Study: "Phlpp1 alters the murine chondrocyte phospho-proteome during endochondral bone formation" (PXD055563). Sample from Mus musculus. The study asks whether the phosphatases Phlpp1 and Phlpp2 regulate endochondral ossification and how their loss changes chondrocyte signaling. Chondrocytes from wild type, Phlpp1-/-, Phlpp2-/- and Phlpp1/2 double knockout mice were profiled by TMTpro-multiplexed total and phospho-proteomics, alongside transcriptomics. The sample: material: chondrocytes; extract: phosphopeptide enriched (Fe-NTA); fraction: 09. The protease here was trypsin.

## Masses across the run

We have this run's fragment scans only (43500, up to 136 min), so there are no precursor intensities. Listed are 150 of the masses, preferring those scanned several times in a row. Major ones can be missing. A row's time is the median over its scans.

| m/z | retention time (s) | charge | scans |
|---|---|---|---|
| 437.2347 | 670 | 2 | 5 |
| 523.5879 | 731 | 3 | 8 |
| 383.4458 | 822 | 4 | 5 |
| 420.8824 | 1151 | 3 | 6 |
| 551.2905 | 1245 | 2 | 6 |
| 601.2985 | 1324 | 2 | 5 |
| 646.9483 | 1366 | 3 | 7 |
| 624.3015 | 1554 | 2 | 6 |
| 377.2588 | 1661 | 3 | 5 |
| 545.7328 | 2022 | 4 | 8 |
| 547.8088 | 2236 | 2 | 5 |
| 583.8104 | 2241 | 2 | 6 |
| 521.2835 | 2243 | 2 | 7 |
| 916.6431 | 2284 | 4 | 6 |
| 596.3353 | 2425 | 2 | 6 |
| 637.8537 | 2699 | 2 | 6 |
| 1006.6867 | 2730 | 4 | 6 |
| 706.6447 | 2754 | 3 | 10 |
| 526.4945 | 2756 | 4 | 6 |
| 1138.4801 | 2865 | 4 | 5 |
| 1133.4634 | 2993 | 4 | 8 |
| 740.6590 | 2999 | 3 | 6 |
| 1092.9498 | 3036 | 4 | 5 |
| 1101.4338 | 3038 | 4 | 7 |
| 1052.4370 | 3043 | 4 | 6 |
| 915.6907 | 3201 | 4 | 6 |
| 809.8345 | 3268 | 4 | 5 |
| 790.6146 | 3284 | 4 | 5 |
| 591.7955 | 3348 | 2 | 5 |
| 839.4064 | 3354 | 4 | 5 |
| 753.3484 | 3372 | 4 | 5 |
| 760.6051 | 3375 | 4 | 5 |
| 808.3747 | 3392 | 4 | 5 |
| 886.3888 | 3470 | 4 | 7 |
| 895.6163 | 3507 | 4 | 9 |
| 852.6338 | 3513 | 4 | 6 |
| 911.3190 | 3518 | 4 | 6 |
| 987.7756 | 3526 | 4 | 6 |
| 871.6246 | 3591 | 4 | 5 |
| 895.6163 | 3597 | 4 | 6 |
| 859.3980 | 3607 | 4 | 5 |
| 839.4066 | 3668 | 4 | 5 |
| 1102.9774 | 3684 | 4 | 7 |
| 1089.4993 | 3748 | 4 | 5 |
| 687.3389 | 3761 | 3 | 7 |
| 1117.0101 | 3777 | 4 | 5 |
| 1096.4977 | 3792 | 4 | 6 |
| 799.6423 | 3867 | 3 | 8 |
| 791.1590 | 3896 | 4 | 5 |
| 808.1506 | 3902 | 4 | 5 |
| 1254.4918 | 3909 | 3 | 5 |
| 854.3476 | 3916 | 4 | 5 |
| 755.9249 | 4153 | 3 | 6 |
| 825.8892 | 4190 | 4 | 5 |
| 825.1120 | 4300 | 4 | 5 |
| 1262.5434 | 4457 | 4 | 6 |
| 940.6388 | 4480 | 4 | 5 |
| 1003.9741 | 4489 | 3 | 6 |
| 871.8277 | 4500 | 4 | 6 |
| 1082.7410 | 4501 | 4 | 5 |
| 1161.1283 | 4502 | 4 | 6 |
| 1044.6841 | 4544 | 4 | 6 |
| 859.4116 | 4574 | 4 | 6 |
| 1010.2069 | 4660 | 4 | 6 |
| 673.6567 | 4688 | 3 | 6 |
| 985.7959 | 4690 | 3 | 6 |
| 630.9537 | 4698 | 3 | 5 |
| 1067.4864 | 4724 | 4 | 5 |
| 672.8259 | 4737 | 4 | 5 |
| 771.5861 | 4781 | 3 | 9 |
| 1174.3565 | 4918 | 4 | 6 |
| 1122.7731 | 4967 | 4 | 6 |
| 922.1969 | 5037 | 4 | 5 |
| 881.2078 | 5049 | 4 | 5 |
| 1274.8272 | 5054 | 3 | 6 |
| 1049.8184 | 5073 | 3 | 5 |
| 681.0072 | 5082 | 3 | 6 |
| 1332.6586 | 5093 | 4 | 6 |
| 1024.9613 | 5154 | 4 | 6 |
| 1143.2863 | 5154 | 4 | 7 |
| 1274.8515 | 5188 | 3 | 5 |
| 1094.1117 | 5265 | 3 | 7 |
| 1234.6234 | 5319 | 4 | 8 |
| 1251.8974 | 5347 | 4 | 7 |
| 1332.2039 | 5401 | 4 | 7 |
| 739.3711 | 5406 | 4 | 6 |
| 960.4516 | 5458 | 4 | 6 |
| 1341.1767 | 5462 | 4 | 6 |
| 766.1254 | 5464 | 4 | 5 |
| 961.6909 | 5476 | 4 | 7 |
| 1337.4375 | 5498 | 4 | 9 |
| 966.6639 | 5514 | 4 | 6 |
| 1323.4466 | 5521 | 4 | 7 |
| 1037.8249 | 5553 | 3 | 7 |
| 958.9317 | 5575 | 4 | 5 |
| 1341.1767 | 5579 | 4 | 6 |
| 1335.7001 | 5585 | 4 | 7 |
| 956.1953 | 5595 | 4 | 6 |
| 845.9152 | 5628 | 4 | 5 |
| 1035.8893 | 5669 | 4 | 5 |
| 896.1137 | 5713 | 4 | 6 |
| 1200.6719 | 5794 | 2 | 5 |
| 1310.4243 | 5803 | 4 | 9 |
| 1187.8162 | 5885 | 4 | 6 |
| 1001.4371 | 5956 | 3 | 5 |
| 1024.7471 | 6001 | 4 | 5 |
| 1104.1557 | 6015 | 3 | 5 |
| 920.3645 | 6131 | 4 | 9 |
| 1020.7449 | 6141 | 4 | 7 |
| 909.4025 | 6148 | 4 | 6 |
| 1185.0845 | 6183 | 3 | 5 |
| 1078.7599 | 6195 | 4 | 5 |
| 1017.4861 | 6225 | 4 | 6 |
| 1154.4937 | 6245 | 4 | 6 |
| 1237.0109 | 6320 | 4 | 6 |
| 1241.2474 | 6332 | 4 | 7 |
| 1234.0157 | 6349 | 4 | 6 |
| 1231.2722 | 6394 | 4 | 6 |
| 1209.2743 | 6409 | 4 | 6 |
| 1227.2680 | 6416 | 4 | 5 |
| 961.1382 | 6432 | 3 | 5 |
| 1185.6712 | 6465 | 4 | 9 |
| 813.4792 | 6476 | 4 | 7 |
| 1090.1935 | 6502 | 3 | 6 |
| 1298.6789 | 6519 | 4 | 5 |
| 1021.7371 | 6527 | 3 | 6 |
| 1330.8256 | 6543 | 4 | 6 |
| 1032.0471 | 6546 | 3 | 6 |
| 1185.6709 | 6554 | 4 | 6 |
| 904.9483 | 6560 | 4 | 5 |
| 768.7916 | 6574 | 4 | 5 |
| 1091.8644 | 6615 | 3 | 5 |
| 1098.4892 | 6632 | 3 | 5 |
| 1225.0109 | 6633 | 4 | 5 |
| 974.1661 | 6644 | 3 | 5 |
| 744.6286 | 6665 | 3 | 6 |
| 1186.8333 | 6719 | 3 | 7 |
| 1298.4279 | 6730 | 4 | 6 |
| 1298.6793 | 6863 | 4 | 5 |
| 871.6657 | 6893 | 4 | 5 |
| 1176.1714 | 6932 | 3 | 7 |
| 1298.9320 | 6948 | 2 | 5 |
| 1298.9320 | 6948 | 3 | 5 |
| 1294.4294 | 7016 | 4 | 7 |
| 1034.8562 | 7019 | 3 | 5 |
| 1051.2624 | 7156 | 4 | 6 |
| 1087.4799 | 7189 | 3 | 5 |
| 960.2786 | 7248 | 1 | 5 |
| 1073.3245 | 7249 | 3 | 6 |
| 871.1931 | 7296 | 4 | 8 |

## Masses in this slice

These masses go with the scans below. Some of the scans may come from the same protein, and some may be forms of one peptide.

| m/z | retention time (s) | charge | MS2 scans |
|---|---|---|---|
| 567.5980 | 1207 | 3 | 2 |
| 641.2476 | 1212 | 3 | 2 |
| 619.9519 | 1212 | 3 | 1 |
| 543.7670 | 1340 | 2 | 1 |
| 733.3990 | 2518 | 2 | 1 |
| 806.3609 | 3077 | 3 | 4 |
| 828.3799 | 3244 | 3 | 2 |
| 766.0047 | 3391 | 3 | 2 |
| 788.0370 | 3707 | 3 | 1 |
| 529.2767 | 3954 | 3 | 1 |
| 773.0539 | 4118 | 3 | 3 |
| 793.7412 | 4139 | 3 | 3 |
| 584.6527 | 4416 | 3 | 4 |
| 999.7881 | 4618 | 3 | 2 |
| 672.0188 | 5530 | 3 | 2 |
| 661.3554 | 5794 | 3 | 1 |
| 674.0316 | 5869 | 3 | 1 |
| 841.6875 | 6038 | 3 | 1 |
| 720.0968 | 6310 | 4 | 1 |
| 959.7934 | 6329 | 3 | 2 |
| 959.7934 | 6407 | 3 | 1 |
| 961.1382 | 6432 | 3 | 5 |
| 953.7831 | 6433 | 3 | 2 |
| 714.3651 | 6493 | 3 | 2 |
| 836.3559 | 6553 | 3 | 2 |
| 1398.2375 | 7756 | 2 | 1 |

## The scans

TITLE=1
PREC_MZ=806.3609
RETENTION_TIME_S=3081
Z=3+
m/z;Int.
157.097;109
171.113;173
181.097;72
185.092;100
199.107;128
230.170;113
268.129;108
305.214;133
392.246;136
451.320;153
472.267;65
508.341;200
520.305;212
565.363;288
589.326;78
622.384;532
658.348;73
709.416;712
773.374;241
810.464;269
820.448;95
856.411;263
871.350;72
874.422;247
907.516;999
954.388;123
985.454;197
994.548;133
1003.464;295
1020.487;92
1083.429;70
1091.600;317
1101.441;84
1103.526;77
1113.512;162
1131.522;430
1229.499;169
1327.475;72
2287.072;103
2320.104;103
Suggested sequence: (+304.21)-SHS(+79.97)GN(+0.98)ISC(+57.02)MDFSSNGK(+304.21) (0.60)
Source protein: Transducin beta-like protein 2 (Tbl2, Q9R099), if the peptide is right
Fragment ions: 451.320 y1, 508.341 y2, 622.384 y3, 709.416 y4, 392.246 b1, 305.214 cleaved tag

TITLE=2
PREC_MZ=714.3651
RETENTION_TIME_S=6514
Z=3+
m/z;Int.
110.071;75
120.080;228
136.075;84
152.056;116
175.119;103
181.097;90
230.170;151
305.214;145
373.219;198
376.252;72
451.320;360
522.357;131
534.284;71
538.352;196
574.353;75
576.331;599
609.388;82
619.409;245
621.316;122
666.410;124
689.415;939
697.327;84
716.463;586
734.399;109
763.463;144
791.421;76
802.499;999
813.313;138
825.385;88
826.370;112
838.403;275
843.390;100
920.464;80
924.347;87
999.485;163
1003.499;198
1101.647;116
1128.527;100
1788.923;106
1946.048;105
Suggested sequence: (+304.21)-GVDLLLEGVQGESS(+79.97)PTR (0.80) or (+304.21)-GVDLLLEGVQGES(+79.97)SPTR (0.20)
Source protein: Ribosomal protein S6 kinase delta-1 (Rps6kc1, Q8BLK9)
Fragment ions for the leading candidate: 175.119 y1, 373.219 y3, 813.313 y7, 576.331 b3, 689.415 b4, 802.499 b5, 1101.647 b8, 843.390 y8-H3PO4, 924.347 y8-NH3, 999.485 y10-H3PO4, 1128.527 y11-H3PO4, 734.399 y14-H3PO4 2+, 305.214 cleaved tag

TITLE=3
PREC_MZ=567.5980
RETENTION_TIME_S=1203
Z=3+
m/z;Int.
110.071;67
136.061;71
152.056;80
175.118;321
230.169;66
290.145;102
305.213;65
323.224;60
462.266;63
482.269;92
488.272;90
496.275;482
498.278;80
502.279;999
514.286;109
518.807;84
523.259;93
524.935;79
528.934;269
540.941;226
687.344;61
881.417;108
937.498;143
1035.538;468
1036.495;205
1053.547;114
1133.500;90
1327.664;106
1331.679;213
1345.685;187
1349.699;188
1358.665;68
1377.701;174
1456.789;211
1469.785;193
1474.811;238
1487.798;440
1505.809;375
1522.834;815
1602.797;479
Suggested sequence: (+304.21)-RRNSSS(+79.97)S(+79.97)LSSR (0.15) or (+304.21)-RRNS(+79.97)SSS(+79.97)LSSR (0.10) or (+304.21)-RRNSS(+79.97)SS(+79.97)LSSR (0.10) or (+304.21)-RRNSS(+79.97)S(+79.97)SLSSR (0.05)
Source protein: Rho GTPase-activating protein 7 (Dlc1, Q9R0Z9), if the peptide is right
Fragment ions for the leading candidate: 175.118 y1, 462.266 y4, 305.213 cleaved tag

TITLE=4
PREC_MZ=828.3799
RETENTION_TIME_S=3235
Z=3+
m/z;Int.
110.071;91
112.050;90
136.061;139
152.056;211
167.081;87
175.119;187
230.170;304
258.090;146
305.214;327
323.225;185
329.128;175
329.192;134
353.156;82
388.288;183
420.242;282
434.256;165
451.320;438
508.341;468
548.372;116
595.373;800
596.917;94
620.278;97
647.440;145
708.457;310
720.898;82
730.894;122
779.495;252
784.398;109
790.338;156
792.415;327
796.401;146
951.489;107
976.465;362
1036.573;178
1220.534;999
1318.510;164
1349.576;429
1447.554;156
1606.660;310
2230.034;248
Suggested sequence: (+304.21)-RSEDS(+79.97)DEDEPC(+57.02)AISGK(+304.21) (0.98)
Source protein: Rho GTPase-activating protein 7 (Dlc1, Q9R0Z9)
Fragment ions: 451.320 y1, 508.341 y2, 595.373 y3, 708.457 y4, 779.495 y5, 1036.573 y7, 792.415 b4, 1318.510 b8, 1447.554 b9, 976.465 b6-H3PO4, 1220.534 b8-H3PO4, 1349.576 b9-H3PO4, 1606.660 b11-H3PO4, 258.090 int(PC(+57.02)), 329.128 int(PC(+57.02)A), 305.214 cleaved tag

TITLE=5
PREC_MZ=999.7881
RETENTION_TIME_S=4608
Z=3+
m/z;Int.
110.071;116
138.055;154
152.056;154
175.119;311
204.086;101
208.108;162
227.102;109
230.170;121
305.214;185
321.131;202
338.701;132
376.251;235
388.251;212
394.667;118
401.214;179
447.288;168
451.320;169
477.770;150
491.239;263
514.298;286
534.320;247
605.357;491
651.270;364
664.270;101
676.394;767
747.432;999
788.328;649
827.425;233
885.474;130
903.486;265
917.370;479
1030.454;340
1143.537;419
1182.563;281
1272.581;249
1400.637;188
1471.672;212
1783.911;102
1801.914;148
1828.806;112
Suggested sequence: (+304.21)-T(+79.97)PSDLDSTGNSLNEPEEPTDIPER (0.50) or (+304.21)-TPS(+79.97)DLDSTGNSLNEPEEPTDIPER (0.05)
Source protein: Rho GTPase-activating protein 7 (Dlc1, Q9R0Z9), if the peptide is right
Fragment ions for the leading candidate: 175.119 y1, 401.214 y3, 514.298 y4, 827.425 y7, 1182.563 y10, 305.214 cleaved tag

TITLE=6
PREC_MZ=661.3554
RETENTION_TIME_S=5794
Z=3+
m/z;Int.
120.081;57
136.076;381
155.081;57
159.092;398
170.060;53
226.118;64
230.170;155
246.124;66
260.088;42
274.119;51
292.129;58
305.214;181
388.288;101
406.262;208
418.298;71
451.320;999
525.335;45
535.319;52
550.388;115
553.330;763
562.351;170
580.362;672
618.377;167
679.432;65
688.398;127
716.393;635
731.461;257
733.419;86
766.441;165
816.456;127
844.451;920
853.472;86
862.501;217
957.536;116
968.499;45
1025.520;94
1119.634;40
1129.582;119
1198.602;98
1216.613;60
Suggested sequence: (+304.21)-TFYQIGDSWEK(+304.21) (0.99)
Source protein: Fibronectin (Fn1, P11276)
Fragment ions: 451.320 y1, 580.362 y2, 766.441 y3, 853.472 y4, 968.499 y5, 1025.520 y6, 406.262 b1, 553.330 b2, 716.393 b3, 844.451 b4, 957.536 b5, 1129.582 b7, 1216.613 b8, 562.351 y2-H2O, 535.319 b2-H2O, 1198.602 b8-H2O, 525.335 a2, 688.398 a3, 816.456 a4, 246.124 int(SW-CO), 260.088 int(GDS), 274.119 int(SW), 292.129 int(YQ), 120.081 imm. F, 136.076 imm. Y, 159.092 imm. W, 305.214 cleaved tag

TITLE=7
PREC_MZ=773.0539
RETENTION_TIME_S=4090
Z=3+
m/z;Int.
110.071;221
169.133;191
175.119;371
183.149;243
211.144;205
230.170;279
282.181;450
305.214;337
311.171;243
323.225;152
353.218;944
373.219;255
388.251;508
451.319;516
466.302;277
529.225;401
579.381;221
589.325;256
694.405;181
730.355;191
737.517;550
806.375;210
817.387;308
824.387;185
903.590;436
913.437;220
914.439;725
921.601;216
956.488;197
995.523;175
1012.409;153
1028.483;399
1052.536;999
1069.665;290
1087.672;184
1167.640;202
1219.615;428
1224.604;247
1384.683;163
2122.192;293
Suggested sequence: no reliable match

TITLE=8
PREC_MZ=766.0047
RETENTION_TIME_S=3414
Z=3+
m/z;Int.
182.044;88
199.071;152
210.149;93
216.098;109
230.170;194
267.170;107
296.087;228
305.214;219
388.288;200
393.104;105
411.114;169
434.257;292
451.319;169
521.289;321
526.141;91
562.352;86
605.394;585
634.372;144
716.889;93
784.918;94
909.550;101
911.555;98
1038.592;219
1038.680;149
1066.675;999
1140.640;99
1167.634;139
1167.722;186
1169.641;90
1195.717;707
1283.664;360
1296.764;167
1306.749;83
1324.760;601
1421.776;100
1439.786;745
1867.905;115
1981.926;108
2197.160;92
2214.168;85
Suggested sequence: not identified

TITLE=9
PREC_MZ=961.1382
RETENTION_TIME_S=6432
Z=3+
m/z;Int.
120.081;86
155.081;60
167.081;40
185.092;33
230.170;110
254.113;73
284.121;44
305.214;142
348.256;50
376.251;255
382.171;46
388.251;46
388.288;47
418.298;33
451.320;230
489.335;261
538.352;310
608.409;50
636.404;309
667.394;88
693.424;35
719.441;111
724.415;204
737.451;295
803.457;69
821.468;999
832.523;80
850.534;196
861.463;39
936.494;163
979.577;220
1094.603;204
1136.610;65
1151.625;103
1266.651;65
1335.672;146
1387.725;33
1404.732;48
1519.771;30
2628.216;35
Suggested sequence: (+304.21)-ALFTLEDGDS(+79.97)PSQSLDPGESK(+304.21) (0.90) or (+304.21)-ALFTLEDGDSPS(+79.97)QSLDPGESK(+304.21) (0.05)
Source protein: Ribosomal protein S6 kinase delta-1 (Rps6kc1, Q8BLK9)
Fragment ions for the leading candidate: 451.320 y1, 538.352 y2, 667.394 y3, 724.415 y4, 821.468 y5, 936.494 y6, 1136.610 y8, 376.251 b1, 489.335 b2, 636.404 b3, 737.451 b4, 850.534 b5, 979.577 b6, 1094.603 b7, 1151.625 b8, 1266.651 b9, 803.457 y5-H2O, 719.441 b4-H2O, 832.523 b5-H2O, 1335.672 b10-H3PO4, 1519.771 b12-H3PO4, 348.256 a1, 608.409 a3, 155.081 int(PG), 167.081 int(PS-H2O), 185.092 int(PS), 120.081 imm. F, 305.214 cleaved tag

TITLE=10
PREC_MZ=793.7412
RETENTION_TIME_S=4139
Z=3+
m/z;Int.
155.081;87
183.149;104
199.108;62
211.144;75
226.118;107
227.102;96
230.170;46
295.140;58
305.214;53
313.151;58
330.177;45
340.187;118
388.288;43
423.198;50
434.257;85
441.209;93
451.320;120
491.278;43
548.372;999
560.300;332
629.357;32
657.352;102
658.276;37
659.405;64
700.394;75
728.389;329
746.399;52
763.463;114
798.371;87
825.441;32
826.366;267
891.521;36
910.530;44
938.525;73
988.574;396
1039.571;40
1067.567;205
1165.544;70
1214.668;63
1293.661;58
Suggested sequence: (+304.21)-EGS(+79.97)PAPLEPEPGASQPK(+304.21) (0.99)
Source protein: Forkhead box protein K2 (Foxk2, Q3UCQ1)
Fragment ions: 451.320 y1, 548.372 y2, 763.463 y4, 891.521 y6, 988.574 y7, 1214.668 y9, 434.257 b1, 491.278 b2, 658.276 b3, 826.366 b5, 1165.544 b8, 659.405 y3-NH3, 560.300 b3-H3PO4, 657.352 b4-H3PO4, 728.389 b5-H3PO4, 825.441 b6-H3PO4, 938.525 b7-H3PO4, 1067.567 b8-H3PO4, 1293.661 b10-H3PO4, 798.371 a5, 155.081 int(PG), 183.149 int(PL-CO), 199.108 int(EP-CO), 211.144 int(PL), 226.118 int(QP), 227.102 int(EP), 295.140 int(SQP-H2O), 313.151 int(SQP), 340.187 int(PLE), 441.209 int(PGASQ), 305.214 cleaved tag

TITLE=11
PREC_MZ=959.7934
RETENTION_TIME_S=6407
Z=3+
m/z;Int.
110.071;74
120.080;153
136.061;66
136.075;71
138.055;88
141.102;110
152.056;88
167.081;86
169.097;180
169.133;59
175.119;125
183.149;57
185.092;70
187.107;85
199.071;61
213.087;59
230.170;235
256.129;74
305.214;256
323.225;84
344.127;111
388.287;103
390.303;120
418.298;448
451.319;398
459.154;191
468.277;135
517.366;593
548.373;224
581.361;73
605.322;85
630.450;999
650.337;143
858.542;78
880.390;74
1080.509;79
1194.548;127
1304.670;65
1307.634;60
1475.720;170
Suggested sequence: (+304.21)-LVLPMDDSEPALNSLDDTRHS(+79.97)PA (0.95) or (+304.21)-LVLPMDDSEPALNSLDDT(+79.97)RHSPA (0.05)
Source protein: Sodium/hydrogen exchanger 6 (Slc9a6, A1L3P4)
Fragment ions for the leading candidate: 187.107 y2, 418.298 b1, 517.366 b2, 630.450 b3, 858.542 b5, 1304.670 b9, 169.097 y2-H2O, 256.129 y3-H3PO4, 650.337 y6-H3PO4, 880.390 y8-H3PO4, 1080.509 y10-H3PO4, 1194.548 y11-H3PO4, 1307.634 y12-H3PO4, 1475.720 y14-H3PO4, 390.303 a1, 344.127 int(PMD), 459.154 int(PMDD), 110.071 imm. H, 305.214 cleaved tag

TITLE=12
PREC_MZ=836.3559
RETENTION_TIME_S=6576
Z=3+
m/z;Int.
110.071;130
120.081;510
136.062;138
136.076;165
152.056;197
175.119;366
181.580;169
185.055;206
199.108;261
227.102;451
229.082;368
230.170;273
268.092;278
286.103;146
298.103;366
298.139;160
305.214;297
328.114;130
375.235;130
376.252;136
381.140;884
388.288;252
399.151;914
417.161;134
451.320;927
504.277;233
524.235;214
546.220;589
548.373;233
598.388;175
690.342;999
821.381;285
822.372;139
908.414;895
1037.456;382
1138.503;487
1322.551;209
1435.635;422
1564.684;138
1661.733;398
Suggested sequence: (+42.01)-ADSTFLAPELS(+79.97)DTESMGEETVR (0.95)
Source protein: PIH1 domain-containing protein 1 (Pih1d1, Q9CQJ2)
Fragment ions: 175.119 y1, 375.235 y3, 504.277 y4, 690.342 y6, 821.381 y7, 908.414 y8, 1037.456 y9, 1138.503 y10, 229.082 b2, 417.161 b4, 1322.551 y12-H3PO4, 1435.635 y13-H3PO4, 1564.684 y14-H3PO4, 1661.733 y15-H3PO4, 298.103 b3-H2O, 399.151 b4-H2O, 546.220 b5-H2O, 199.108 int(PE-CO), 227.102 int(PE), 298.139 int(APE), 120.081 imm. F

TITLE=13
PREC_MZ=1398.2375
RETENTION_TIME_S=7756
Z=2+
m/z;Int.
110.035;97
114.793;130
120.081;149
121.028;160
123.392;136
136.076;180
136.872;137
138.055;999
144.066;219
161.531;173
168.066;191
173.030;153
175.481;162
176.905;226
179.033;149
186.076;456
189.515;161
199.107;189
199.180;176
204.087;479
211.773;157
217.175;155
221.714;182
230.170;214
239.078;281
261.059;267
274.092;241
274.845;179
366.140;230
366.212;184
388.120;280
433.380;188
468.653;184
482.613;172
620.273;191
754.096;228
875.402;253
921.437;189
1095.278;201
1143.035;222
Suggested sequence: no reliable match

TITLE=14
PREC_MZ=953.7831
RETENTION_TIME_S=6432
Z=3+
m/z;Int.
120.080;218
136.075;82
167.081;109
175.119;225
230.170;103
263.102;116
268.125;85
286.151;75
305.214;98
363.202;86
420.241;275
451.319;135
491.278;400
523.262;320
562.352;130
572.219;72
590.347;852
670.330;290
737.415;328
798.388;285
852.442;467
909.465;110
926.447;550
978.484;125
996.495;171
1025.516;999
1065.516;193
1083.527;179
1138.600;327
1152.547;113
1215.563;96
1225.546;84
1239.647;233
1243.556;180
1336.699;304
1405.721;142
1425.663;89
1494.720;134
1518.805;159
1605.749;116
Suggested sequence: (+304.21)-DAVFDGSSC(+57.02)IS(+79.97)PTIVQQFGYQR (0.99)
Source protein: RAF proto-oncogene serine/threonine-protein kinase (Raf1, Q99N57)
Fragment ions: 175.119 y1, 523.262 y4, 670.330 y5, 798.388 y6, 926.447 y7, 1025.516 y8, 1138.600 y9, 1239.647 y10, 1336.699 y11, 420.241 b1, 491.278 b2, 590.347 b3, 737.415 b4, 852.442 b5, 909.465 b6, 996.495 b7, 1083.527 b8, 1243.556 b9, 286.151 y2-NH3, 1405.721 y12-H3PO4, 1518.805 y13-H3PO4, 978.484 b7-H2O, 1065.516 b8-H2O, 1225.546 b9-H2O, 1425.663 b11-H3PO4, 562.352 a3, 1215.563 a9, 263.102 int(FD), 120.080 imm. F, 136.075 imm. Y, 305.214 cleaved tag

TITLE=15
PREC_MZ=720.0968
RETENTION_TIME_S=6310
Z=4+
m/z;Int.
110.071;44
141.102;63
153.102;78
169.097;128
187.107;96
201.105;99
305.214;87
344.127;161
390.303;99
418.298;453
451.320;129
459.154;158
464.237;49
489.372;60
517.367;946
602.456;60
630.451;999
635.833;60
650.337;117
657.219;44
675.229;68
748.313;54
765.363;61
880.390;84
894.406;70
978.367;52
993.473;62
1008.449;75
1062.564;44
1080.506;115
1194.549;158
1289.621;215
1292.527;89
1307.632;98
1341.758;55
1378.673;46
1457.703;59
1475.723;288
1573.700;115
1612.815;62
The same neutral mass as scan 11, at another charge, but 2 min earlier. Recurring here: scan 11's b1, b2, b3 and y2.
Suggested sequence: (+304.21)-LVLPMDDSEPALNSLDDTRHS(+79.97)PA (0.95) or (+304.21)-LVLPMDDSEPALNSLDDT(+79.97)RHSPA (0.05)
Source protein: Sodium/hydrogen exchanger 6 (Slc9a6, A1L3P4)
Fragment ions for the leading candidate: 187.107 y2, 748.313 y6, 978.367 y8, 1292.527 y11, 1573.700 y14, 418.298 b1, 517.367 b2, 630.451 b3, 169.097 y2-H2O, 650.337 y6-H3PO4, 765.363 y7-H3PO4, 880.390 y8-H3PO4, 993.473 y9-H3PO4, 1080.506 y10-H3PO4, 1194.549 y11-H3PO4, 1307.632 y12-H3PO4, 1378.673 y13-H3PO4, 1475.723 y14-H3PO4, 390.303 a1, 489.372 a2, 602.456 a3, 344.127 int(PMD), 459.154 int(PMDD), 675.229 int(PMDDSE), 110.071 imm. H, 305.214 cleaved tag

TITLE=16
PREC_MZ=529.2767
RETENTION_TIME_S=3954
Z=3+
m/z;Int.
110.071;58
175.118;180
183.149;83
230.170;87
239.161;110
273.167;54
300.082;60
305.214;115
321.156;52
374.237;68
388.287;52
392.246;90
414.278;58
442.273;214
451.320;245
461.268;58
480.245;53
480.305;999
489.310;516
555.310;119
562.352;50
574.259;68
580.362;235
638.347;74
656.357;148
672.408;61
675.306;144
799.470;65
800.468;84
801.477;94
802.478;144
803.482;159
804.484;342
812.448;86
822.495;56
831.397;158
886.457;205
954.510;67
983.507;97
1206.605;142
Suggested sequence: (+304.21)-SYTVGVTMMHR (0.99)
Source protein: Serpin H1 (Serpinh1, P19324)
Fragment ions: 175.118 y1, 574.259 y4, 675.306 y5, 831.397 y7, 392.246 b1, 555.310 b2, 656.357 b3, 812.448 b5, 638.347 b3-H2O, 110.071 imm. H, 305.214 cleaved tag

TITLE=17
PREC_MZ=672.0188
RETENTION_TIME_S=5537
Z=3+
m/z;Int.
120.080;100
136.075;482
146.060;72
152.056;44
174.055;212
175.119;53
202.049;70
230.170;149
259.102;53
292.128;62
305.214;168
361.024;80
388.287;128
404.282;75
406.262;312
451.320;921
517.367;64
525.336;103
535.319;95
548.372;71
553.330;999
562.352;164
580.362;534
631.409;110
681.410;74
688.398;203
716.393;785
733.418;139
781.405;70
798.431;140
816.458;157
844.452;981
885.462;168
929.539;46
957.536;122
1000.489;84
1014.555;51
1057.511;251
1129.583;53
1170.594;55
Against scan 6, this peptide measures about 31.99 Da heavier. Recurring here: scan 6's b1, b2, b3, b4, b5, b7, y1 and y2. Shifted by that mass: scan 6's y3 to 798.431, y4 to 885.462, y5 to 1000.489, y6 to 1057.511.
Suggested sequence: (+304.21)-TFYQIGDSW(+31.99)EK(+304.21) (0.90)
Source protein: Fibronectin (Fn1, P11276)
Fragment ions: 451.320 y1, 580.362 y2, 798.431 y3, 885.462 y4, 1000.489 y5, 1057.511 y6, 1170.594 y7, 406.262 b1, 553.330 b2, 716.393 b3, 844.452 b4, 957.536 b5, 1014.555 b6, 1129.583 b7, 562.352 y2-H2O, 781.405 y3-NH3, 535.319 b2-H2O, 525.336 a2, 688.398 a3, 816.458 a4, 929.539 a5, 292.128 int(YQ), 120.080 imm. F, 136.075 imm. Y, 305.214 cleaved tag

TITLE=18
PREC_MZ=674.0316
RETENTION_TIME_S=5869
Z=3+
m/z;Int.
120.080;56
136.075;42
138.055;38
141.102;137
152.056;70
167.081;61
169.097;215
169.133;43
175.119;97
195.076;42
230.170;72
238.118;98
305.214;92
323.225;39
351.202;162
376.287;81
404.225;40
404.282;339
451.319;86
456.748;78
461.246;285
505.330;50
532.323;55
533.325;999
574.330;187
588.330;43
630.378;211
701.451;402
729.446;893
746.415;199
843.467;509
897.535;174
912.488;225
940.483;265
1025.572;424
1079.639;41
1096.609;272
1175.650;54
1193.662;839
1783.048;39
Suggested sequence: (+304.21)-VEPVPAIS(+79.97)PATLGAASR (0.99)
Source protein: Forkhead box protein K2 (Foxk2, Q3UCQ1)
Fragment ions: 175.119 y1, 404.225 y4, 461.246 y5, 574.330 y6, 746.415 y8, 843.467 y9, 404.282 b1, 533.325 b2, 630.378 b3, 729.446 b4, 897.535 b6, 912.488 y10-H3PO4, 456.748 y10-H3PO4 2+, 1025.572 y11-H3PO4, 1096.609 y12-H3PO4, 1193.662 y13-H3PO4, 1079.639 b8-H3PO4, 376.287 a1, 505.330 a2, 701.451 a4, 141.102 int(PA-CO), 169.097 int(PA), 305.214 cleaved tag

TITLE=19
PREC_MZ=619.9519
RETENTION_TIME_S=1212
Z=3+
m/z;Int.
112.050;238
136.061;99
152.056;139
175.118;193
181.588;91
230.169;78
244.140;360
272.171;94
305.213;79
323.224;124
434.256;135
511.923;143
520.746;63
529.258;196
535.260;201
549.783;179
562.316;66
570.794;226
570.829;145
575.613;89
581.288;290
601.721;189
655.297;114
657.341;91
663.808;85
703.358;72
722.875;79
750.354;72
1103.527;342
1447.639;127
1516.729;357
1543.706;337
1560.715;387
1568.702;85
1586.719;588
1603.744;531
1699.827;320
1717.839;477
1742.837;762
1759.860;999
Suggested sequence: (+304.21)-EGPDREDAARDS(+79.97)R (0.90)
Source protein: Rho GTPase-activating protein 31 (Arhgap31, A6X8Z5)
Fragment ions: 175.118 y1, 434.256 b1, 703.358 b4, 1103.527 b7, 1516.729 b11, 244.140 y2-H3PO4, 657.341 y6-H3PO4, 529.258 y9-H3PO4 2+, 663.808 y12-H3PO4 2+, 750.354 b11-NH3 2+, 305.213 cleaved tag

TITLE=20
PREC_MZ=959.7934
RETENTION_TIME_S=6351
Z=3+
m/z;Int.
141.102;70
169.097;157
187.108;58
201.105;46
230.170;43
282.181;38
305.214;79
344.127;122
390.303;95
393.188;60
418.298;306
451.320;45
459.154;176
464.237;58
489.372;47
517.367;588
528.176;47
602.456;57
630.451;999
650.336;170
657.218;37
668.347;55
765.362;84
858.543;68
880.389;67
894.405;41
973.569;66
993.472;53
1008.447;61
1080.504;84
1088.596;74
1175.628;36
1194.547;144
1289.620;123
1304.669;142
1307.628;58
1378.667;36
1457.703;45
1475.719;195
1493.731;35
The same precursor as scan 11. Shared peaks include that scan's b1, b2, b3, b5, b9 and y2.
Suggested sequence: (+304.21)-LVLPMDDSEPALNSLDDTRHS(+79.97)PA (0.95)
Source protein: Sodium/hydrogen exchanger 6 (Slc9a6, A1L3P4)
Fragment ions: 187.108 y2, 418.298 b1, 517.367 b2, 630.451 b3, 858.543 b5, 973.569 b6, 1088.596 b7, 1175.628 b8, 1304.669 b9, 169.097 y2-H2O, 393.188 y4-H3PO4, 650.336 y6-H3PO4, 765.362 y7-H3PO4, 880.389 y8-H3PO4, 993.472 y9-H3PO4, 1080.504 y10-H3PO4, 1194.547 y11-H3PO4, 1307.628 y12-H3PO4, 1378.667 y13-H3PO4, 1475.719 y14-H3PO4, 390.303 a1, 489.372 a2, 602.456 a3, 282.181 int(PAL), 344.127 int(PMD), 459.154 int(PMDD), 305.214 cleaved tag

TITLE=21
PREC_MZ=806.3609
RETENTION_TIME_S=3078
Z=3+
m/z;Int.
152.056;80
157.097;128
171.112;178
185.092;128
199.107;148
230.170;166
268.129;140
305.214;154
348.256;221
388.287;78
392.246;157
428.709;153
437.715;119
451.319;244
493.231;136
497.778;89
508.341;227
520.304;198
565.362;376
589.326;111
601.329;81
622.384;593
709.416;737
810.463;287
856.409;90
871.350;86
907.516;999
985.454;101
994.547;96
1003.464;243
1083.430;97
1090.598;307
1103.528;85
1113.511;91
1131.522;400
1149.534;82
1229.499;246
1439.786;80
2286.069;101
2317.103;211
Suggested sequence: (+304.21)-SHS(+79.97)GN(+0.98)ISC(+57.02)MDFSSNGK(+304.21) (0.45)
Source protein: Transducin beta-like protein 2 (Tbl2, Q9R099), if the peptide is right
Fragment ions: 451.319 y1, 508.341 y2, 622.384 y3, 709.416 y4, 392.246 b1, 305.214 cleaved tag

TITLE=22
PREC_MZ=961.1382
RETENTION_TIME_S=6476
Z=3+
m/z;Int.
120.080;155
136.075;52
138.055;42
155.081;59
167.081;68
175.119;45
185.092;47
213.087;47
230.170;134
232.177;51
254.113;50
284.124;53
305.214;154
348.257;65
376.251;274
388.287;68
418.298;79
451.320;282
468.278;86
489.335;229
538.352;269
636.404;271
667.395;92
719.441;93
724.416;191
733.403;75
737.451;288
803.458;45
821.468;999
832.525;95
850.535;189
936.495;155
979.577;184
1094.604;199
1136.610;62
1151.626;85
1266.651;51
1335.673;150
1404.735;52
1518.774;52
The same precursor as scan 9. Shared peaks include scan 9's b9, y1, y2, y3, y4, y5, y6 and y8.
Suggested sequence: (+304.21)-ALFTLEDGDS(+79.97)PSQSLDPGESK(+304.21) (0.90) or (+304.21)-ALFTLEDGDSPS(+79.97)QSLDPGESK(+304.21) (0.05)
Source protein: Ribosomal protein S6 kinase delta-1 (Rps6kc1, Q8BLK9)
Fragment ions for the leading candidate: 451.320 y1, 538.352 y2, 667.395 y3, 724.416 y4, 821.468 y5, 936.495 y6, 1136.610 y8, 376.251 b1, 489.335 b2, 636.404 b3, 737.451 b4, 850.535 b5, 979.577 b6, 1094.604 b7, 1151.626 b8, 1266.651 b9, 803.458 y5-H2O, 719.441 b4-H2O, 832.525 b5-H2O, 1335.673 b10-H3PO4, 348.257 a1, 155.081 int(PG), 167.081 int(PS-H2O), 185.092 int(PS), 213.087 int(DP), 284.124 int(PGE), 120.080 imm. F, 305.214 cleaved tag

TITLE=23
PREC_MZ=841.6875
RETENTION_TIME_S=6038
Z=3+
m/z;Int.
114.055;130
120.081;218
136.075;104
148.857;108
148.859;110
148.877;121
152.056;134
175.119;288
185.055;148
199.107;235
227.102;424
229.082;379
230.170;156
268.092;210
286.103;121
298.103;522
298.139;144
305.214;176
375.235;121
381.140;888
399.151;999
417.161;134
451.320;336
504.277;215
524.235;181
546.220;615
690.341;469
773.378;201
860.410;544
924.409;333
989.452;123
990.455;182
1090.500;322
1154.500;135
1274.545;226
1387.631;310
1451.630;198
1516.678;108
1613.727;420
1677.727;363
Relative to scan 12, the neutral mass is about 15.99 Da heavier. The peaks in common include scan 12's b2, b4, y1, y3, y4 and y6. Moved by the same mass: scan 12's y8 to 924.409, y10 to 1154.500.
Suggested sequence: (+42.01)-ADSTFLAPELS(+79.97)DTESM(+15.99)GEETVR (0.90) or (+42.01)-ADSTFLAPELSDT(+79.97)ESM(+15.99)GEETVR (0.05)
Source protein: PIH1 domain-containing protein 1 (Pih1d1, Q9CQJ2)
Fragment ions for the leading candidate: 175.119 y1, 375.235 y3, 504.277 y4, 690.341 y6, 924.409 y8, 1154.500 y10, 114.055 b1, 229.082 b2, 417.161 b4, 773.378 y7-CH4SO, 860.410 y8-CH4SO, 989.452 y9-CH4SO, 1090.500 y10-CH4SO, 1451.630 y13-H3PO4, 1677.727 y15-H3PO4, 298.103 b3-H2O, 399.151 b4-H2O, 546.220 b5-H2O, 199.107 int(PE-CO), 227.102 int(PE), 298.139 int(APE), 120.081 imm. F

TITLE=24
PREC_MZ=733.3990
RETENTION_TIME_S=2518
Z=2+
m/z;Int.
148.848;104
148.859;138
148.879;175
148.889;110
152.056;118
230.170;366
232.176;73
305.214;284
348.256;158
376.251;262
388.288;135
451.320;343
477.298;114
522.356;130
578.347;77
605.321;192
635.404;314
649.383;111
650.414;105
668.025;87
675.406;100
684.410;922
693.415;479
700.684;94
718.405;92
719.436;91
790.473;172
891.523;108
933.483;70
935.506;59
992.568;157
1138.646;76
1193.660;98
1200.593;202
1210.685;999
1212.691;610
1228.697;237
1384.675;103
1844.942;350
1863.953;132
Suggested sequence: (+304.21)-ATTAS(+79.97)QAK(+304.21) (0.99)
Source protein: Serpin H1 (Serpinh1, P19324)
Fragment ions: 451.320 y1, 522.356 y2, 650.414 y3, 376.251 b1, 477.298 b2, 578.347 b3, 649.383 b4, 719.436 y4-H3PO4, 790.473 y5-H3PO4, 891.523 y6-H3PO4, 992.568 y7-H3PO4, 718.405 b5-H3PO4, 348.256 a1, 684.410 precursor-H3PO4 2+, 305.214 cleaved tag

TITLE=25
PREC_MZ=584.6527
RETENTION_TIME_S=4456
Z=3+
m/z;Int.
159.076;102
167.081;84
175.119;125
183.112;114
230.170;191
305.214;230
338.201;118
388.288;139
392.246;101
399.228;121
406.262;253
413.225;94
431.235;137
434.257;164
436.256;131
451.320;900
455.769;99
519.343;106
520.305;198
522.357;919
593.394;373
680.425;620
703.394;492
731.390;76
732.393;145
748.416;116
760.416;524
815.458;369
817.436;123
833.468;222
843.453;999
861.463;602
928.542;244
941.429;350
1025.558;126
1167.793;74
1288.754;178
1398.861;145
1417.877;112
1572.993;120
Suggested sequence: (+304.21)-TIS(+79.97)DGTISAAK(+304.21) (0.99)
Source protein: Formin-binding protein 1-like (Fnbp1l, Q8K012)
Fragment ions: 451.320 y1, 522.357 y2, 593.394 y3, 680.425 y4, 406.262 b1, 519.343 b2, 703.394 b4-H3PO4, 760.416 b5-H3PO4, 861.463 b6-H3PO4, 941.429 b6-H2O, 159.076 int(GT), 305.214 cleaved tag

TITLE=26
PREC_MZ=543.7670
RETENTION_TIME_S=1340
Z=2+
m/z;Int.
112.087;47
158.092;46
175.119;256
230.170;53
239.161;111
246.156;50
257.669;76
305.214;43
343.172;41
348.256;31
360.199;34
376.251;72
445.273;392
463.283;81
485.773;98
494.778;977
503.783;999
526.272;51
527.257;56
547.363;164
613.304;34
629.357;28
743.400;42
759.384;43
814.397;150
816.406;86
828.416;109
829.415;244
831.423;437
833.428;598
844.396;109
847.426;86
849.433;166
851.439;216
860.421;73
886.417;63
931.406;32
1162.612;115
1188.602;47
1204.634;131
Suggested sequence: (+304.21)-AS(+79.97)PSNAR (0.60) or (+304.21)-ASPS(+79.97)NAR (0.25)
Source protein: Chromodomain Y-like protein (Cdyl, Q9WTK2)
Fragment ions for the leading candidate: 175.119 y1, 246.156 y2, 360.199 y3, 376.251 b1, 158.092 y1-NH3, 343.172 y3-NH3, 526.272 y5-H2O, 527.257 y5-NH3, 613.304 y6-H3PO4, 445.273 b2-H3PO4, 629.357 b4-H3PO4, 743.400 b5-H3PO4, 348.256 a1, 494.778 precursor-H3PO4 2+, 112.087 imm. R-NH3, 305.214 cleaved tag

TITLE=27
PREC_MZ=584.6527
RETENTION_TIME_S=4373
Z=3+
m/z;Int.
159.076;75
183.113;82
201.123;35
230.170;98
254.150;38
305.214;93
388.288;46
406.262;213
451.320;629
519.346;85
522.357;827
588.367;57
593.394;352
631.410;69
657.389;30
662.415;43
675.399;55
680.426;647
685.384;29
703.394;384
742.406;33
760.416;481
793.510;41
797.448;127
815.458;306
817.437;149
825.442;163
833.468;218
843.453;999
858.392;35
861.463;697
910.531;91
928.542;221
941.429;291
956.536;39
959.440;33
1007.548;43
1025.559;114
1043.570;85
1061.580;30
The same precursor as scan 25. Shared peaks include that scan's b1, b2, y1, y2, y3 and y4.
Suggested sequence: (+304.21)-TIS(+79.97)DGTISAAK(+304.21) (0.99)
Source protein: Formin-binding protein 1-like (Fnbp1l, Q8K012)
Fragment ions: 451.320 y1, 522.357 y2, 593.394 y3, 680.426 y4, 793.510 y5, 406.262 b1, 519.346 b2, 858.392 b5, 959.440 b6, 662.415 y4-H2O, 588.367 b3-H3PO4, 703.394 b4-H3PO4, 760.416 b5-H3PO4, 861.463 b6-H3PO4, 941.429 b6-H2O, 1061.580 b8-H3PO4, 159.076 int(GT), 183.113 int(IS-H2O), 201.123 int(IS), 305.214 cleaved tag

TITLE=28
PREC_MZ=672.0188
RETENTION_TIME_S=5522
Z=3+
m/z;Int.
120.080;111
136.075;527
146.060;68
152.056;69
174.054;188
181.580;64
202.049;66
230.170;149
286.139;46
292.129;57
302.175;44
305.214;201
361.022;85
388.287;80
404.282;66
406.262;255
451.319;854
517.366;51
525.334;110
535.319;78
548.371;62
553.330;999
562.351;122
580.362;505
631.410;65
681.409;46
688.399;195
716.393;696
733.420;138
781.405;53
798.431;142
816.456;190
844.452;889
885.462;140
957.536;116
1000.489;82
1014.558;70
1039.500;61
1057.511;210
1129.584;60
The same precursor as scan 17 and at about the same time. The peaks in common include that scan's b6, b7, y1, y2, y3, y4, y5 and y6.
Suggested sequence: (+304.21)-TFYQIGDSW(+31.99)EK(+304.21) (0.90)
Source protein: Fibronectin (Fn1, P11276)
Fragment ions: 451.319 y1, 580.362 y2, 798.431 y3, 885.462 y4, 1000.489 y5, 1057.511 y6, 406.262 b1, 553.330 b2, 716.393 b3, 844.452 b4, 957.536 b5, 1014.558 b6, 1129.584 b7, 562.351 y2-H2O, 781.405 y3-NH3, 1039.500 y6-H2O, 535.319 b2-H2O, 525.334 a2, 688.399 a3, 816.456 a4, 286.139 int(IGD), 292.129 int(YQ), 120.080 imm. F, 136.075 imm. Y, 305.214 cleaved tag

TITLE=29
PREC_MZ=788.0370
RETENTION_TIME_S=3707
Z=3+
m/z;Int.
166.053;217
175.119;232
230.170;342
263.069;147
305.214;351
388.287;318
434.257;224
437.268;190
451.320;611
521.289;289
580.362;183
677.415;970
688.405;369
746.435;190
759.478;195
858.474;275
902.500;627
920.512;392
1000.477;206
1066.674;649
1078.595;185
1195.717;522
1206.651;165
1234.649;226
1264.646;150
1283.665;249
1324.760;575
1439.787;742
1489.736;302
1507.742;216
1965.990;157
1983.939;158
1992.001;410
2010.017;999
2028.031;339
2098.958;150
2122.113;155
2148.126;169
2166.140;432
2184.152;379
Suggested sequence: (+304.21)-GRTS(+79.97)VDGFQGES(+79.97)PEK(+304.21) (0.70) or (+304.21)-GRT(+79.97)SVDGFQGES(+79.97)PEK(+304.21) (0.30)
Source protein: Chromodomain Y-like protein (Cdyl, Q9WTK2)
Fragment ions for the leading candidate: 451.320 y1, 580.362 y2, 677.415 y3, 1000.477 b6, 746.435 y4-H3PO4, 1264.646 y9-H3PO4, 688.405 b4-H3PO4, 902.500 b6-H3PO4, 1234.649 b9-H3PO4, 305.214 cleaved tag

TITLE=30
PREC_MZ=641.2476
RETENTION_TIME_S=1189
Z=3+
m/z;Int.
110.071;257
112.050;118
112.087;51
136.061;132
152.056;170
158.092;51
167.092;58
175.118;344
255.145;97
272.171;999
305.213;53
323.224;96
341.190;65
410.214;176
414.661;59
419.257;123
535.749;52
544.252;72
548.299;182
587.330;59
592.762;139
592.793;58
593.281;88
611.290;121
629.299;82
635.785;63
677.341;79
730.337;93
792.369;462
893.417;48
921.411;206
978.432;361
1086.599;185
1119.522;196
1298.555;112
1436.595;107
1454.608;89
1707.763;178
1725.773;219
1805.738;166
Suggested sequence: (+304.21)-NEEDEGHS(+79.97)NSS(+79.97)PR (0.85) or (+304.21)-NEEDEGHSNS(+79.97)S(+79.97)PR (0.10)
Source protein: Heterogeneous nuclear ribonucleoprotein D0 (Hnrnpd, Q60668)
Fragment ions for the leading candidate: 175.118 y1, 272.171 y2, 419.257 b1, 548.299 b2, 677.341 b3, 792.369 b4, 921.411 b5, 978.432 b6, 158.092 y1-NH3, 255.145 y2-NH3, 341.190 y3-H3PO4, 592.762 b8-H3PO4 2+, 1298.555 b9-H3PO4, 893.417 a5, 110.071 imm. H, 112.087 imm. R-NH3, 305.213 cleaved tag

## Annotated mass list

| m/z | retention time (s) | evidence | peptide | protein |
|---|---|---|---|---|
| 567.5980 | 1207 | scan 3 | (+304.21)-RRNSSS(+79.97)S(+79.97)LSSR (only a guess) | Dlc1, if the peptide is right |
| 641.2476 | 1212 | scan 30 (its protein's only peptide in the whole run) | (+304.21)-NEEDEGHS(+79.97)NSS(+79.97)PR (site uncertain) | Hnrnpd (rests on one peptide) |
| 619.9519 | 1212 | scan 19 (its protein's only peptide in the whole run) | (+304.21)-EGPDREDAARDS(+79.97)R | Arhgap31 (rests on one peptide) |
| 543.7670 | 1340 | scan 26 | (+304.21)-AS(+79.97)PSNAR (site uncertain) | Cdyl |
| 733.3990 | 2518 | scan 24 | (+304.21)-ATTAS(+79.97)QAK(+304.21) | Serpinh1 |
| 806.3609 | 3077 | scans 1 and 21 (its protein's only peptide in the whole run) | (+304.21)-SHS(+79.97)GN(+0.98)ISC(+57.02)MDFSSNGK(+304.21) (uncertain) | Tbl2, if the peptide is right (rests on one peptide) |
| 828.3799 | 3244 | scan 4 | (+304.21)-RSEDS(+79.97)DEDEPC(+57.02)AISGK(+304.21) | Dlc1 |
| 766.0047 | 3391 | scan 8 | unassigned | - |
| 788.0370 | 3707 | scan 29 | (+304.21)-GRTS(+79.97)VDGFQGES(+79.97)PEK(+304.21) (site uncertain) | Cdyl |
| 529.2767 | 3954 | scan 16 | (+304.21)-SYTVGVTMMHR | Serpinh1 |
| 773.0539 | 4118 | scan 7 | unassigned | - |
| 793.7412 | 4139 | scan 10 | (+304.21)-EGS(+79.97)PAPLEPEPGASQPK(+304.21) | Foxk2 |
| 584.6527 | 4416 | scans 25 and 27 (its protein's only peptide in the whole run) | (+304.21)-TIS(+79.97)DGTISAAK(+304.21) | Fnbp1l (rests on one peptide) |
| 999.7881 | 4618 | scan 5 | (+304.21)-T(+79.97)PSDLDSTGNSLNEPEEPTDIPER (uncertain) | Dlc1, if the peptide is right |
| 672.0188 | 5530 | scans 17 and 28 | (+304.21)-TFYQIGDSW(+31.99)EK(+304.21) | Fn1 |
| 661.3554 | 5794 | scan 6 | (+304.21)-TFYQIGDSWEK(+304.21) | Fn1 |
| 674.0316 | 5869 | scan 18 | (+304.21)-VEPVPAIS(+79.97)PATLGAASR | Foxk2 |
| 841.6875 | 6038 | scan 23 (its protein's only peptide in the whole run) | (+42.01)-ADSTFLAPELS(+79.97)DTESM(+15.99)GEETVR (site uncertain) | Pih1d1 (rests on one peptide) |
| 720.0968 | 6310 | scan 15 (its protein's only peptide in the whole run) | (+304.21)-LVLPMDDSEPALNSLDDTRHS(+79.97)PA (site uncertain) | Slc9a6 (rests on one peptide) |
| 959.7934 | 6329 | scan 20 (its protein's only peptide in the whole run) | (+304.21)-LVLPMDDSEPALNSLDDTRHS(+79.97)PA | Slc9a6 (rests on one peptide) |
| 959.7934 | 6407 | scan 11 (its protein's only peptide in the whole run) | (+304.21)-LVLPMDDSEPALNSLDDTRHS(+79.97)PA (site uncertain) | Slc9a6 (rests on one peptide) |
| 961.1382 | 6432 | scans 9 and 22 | (+304.21)-ALFTLEDGDS(+79.97)PSQSLDPGESK(+304.21) (site uncertain) | Rps6kc1 |
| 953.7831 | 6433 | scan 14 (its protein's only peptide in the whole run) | (+304.21)-DAVFDGSSC(+57.02)IS(+79.97)PTIVQQFGYQR | Raf1 (rests on one peptide) |
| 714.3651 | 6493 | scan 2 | (+304.21)-GVDLLLEGVQGESS(+79.97)PTR (site uncertain) | Rps6kc1 |
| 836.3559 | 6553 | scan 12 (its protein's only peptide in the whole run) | (+42.01)-ADSTFLAPELS(+79.97)DTESMGEETVR | Pih1d1 (rests on one peptide) |
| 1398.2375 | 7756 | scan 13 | unassigned | - |

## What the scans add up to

- Scans 2, 9 and 22: 2 peptides of Ribosomal protein S6 kinase delta-1 (Rps6kc1, Q8BLK9). These scans cover residues 268-284 and 625-645 of its 1056 residues.
- Scans 10 and 18: 2 peptides of Forkhead box protein K2 (Foxk2, Q3UCQ1). These scans cover residues 387-403 and 519-535 of its 651 residues.
- Scans 16 and 24: 2 peptides of Serpin H1 (Serpinh1, P19324). These scans cover residues 86-93 and 228-238 of its 417 residues.
- Scans 26 and 29: 2 peptides of Chromodomain Y-like protein (Cdyl, Q9WTK2). These scans cover residues 123-129 and 200-214 of its 593 residues.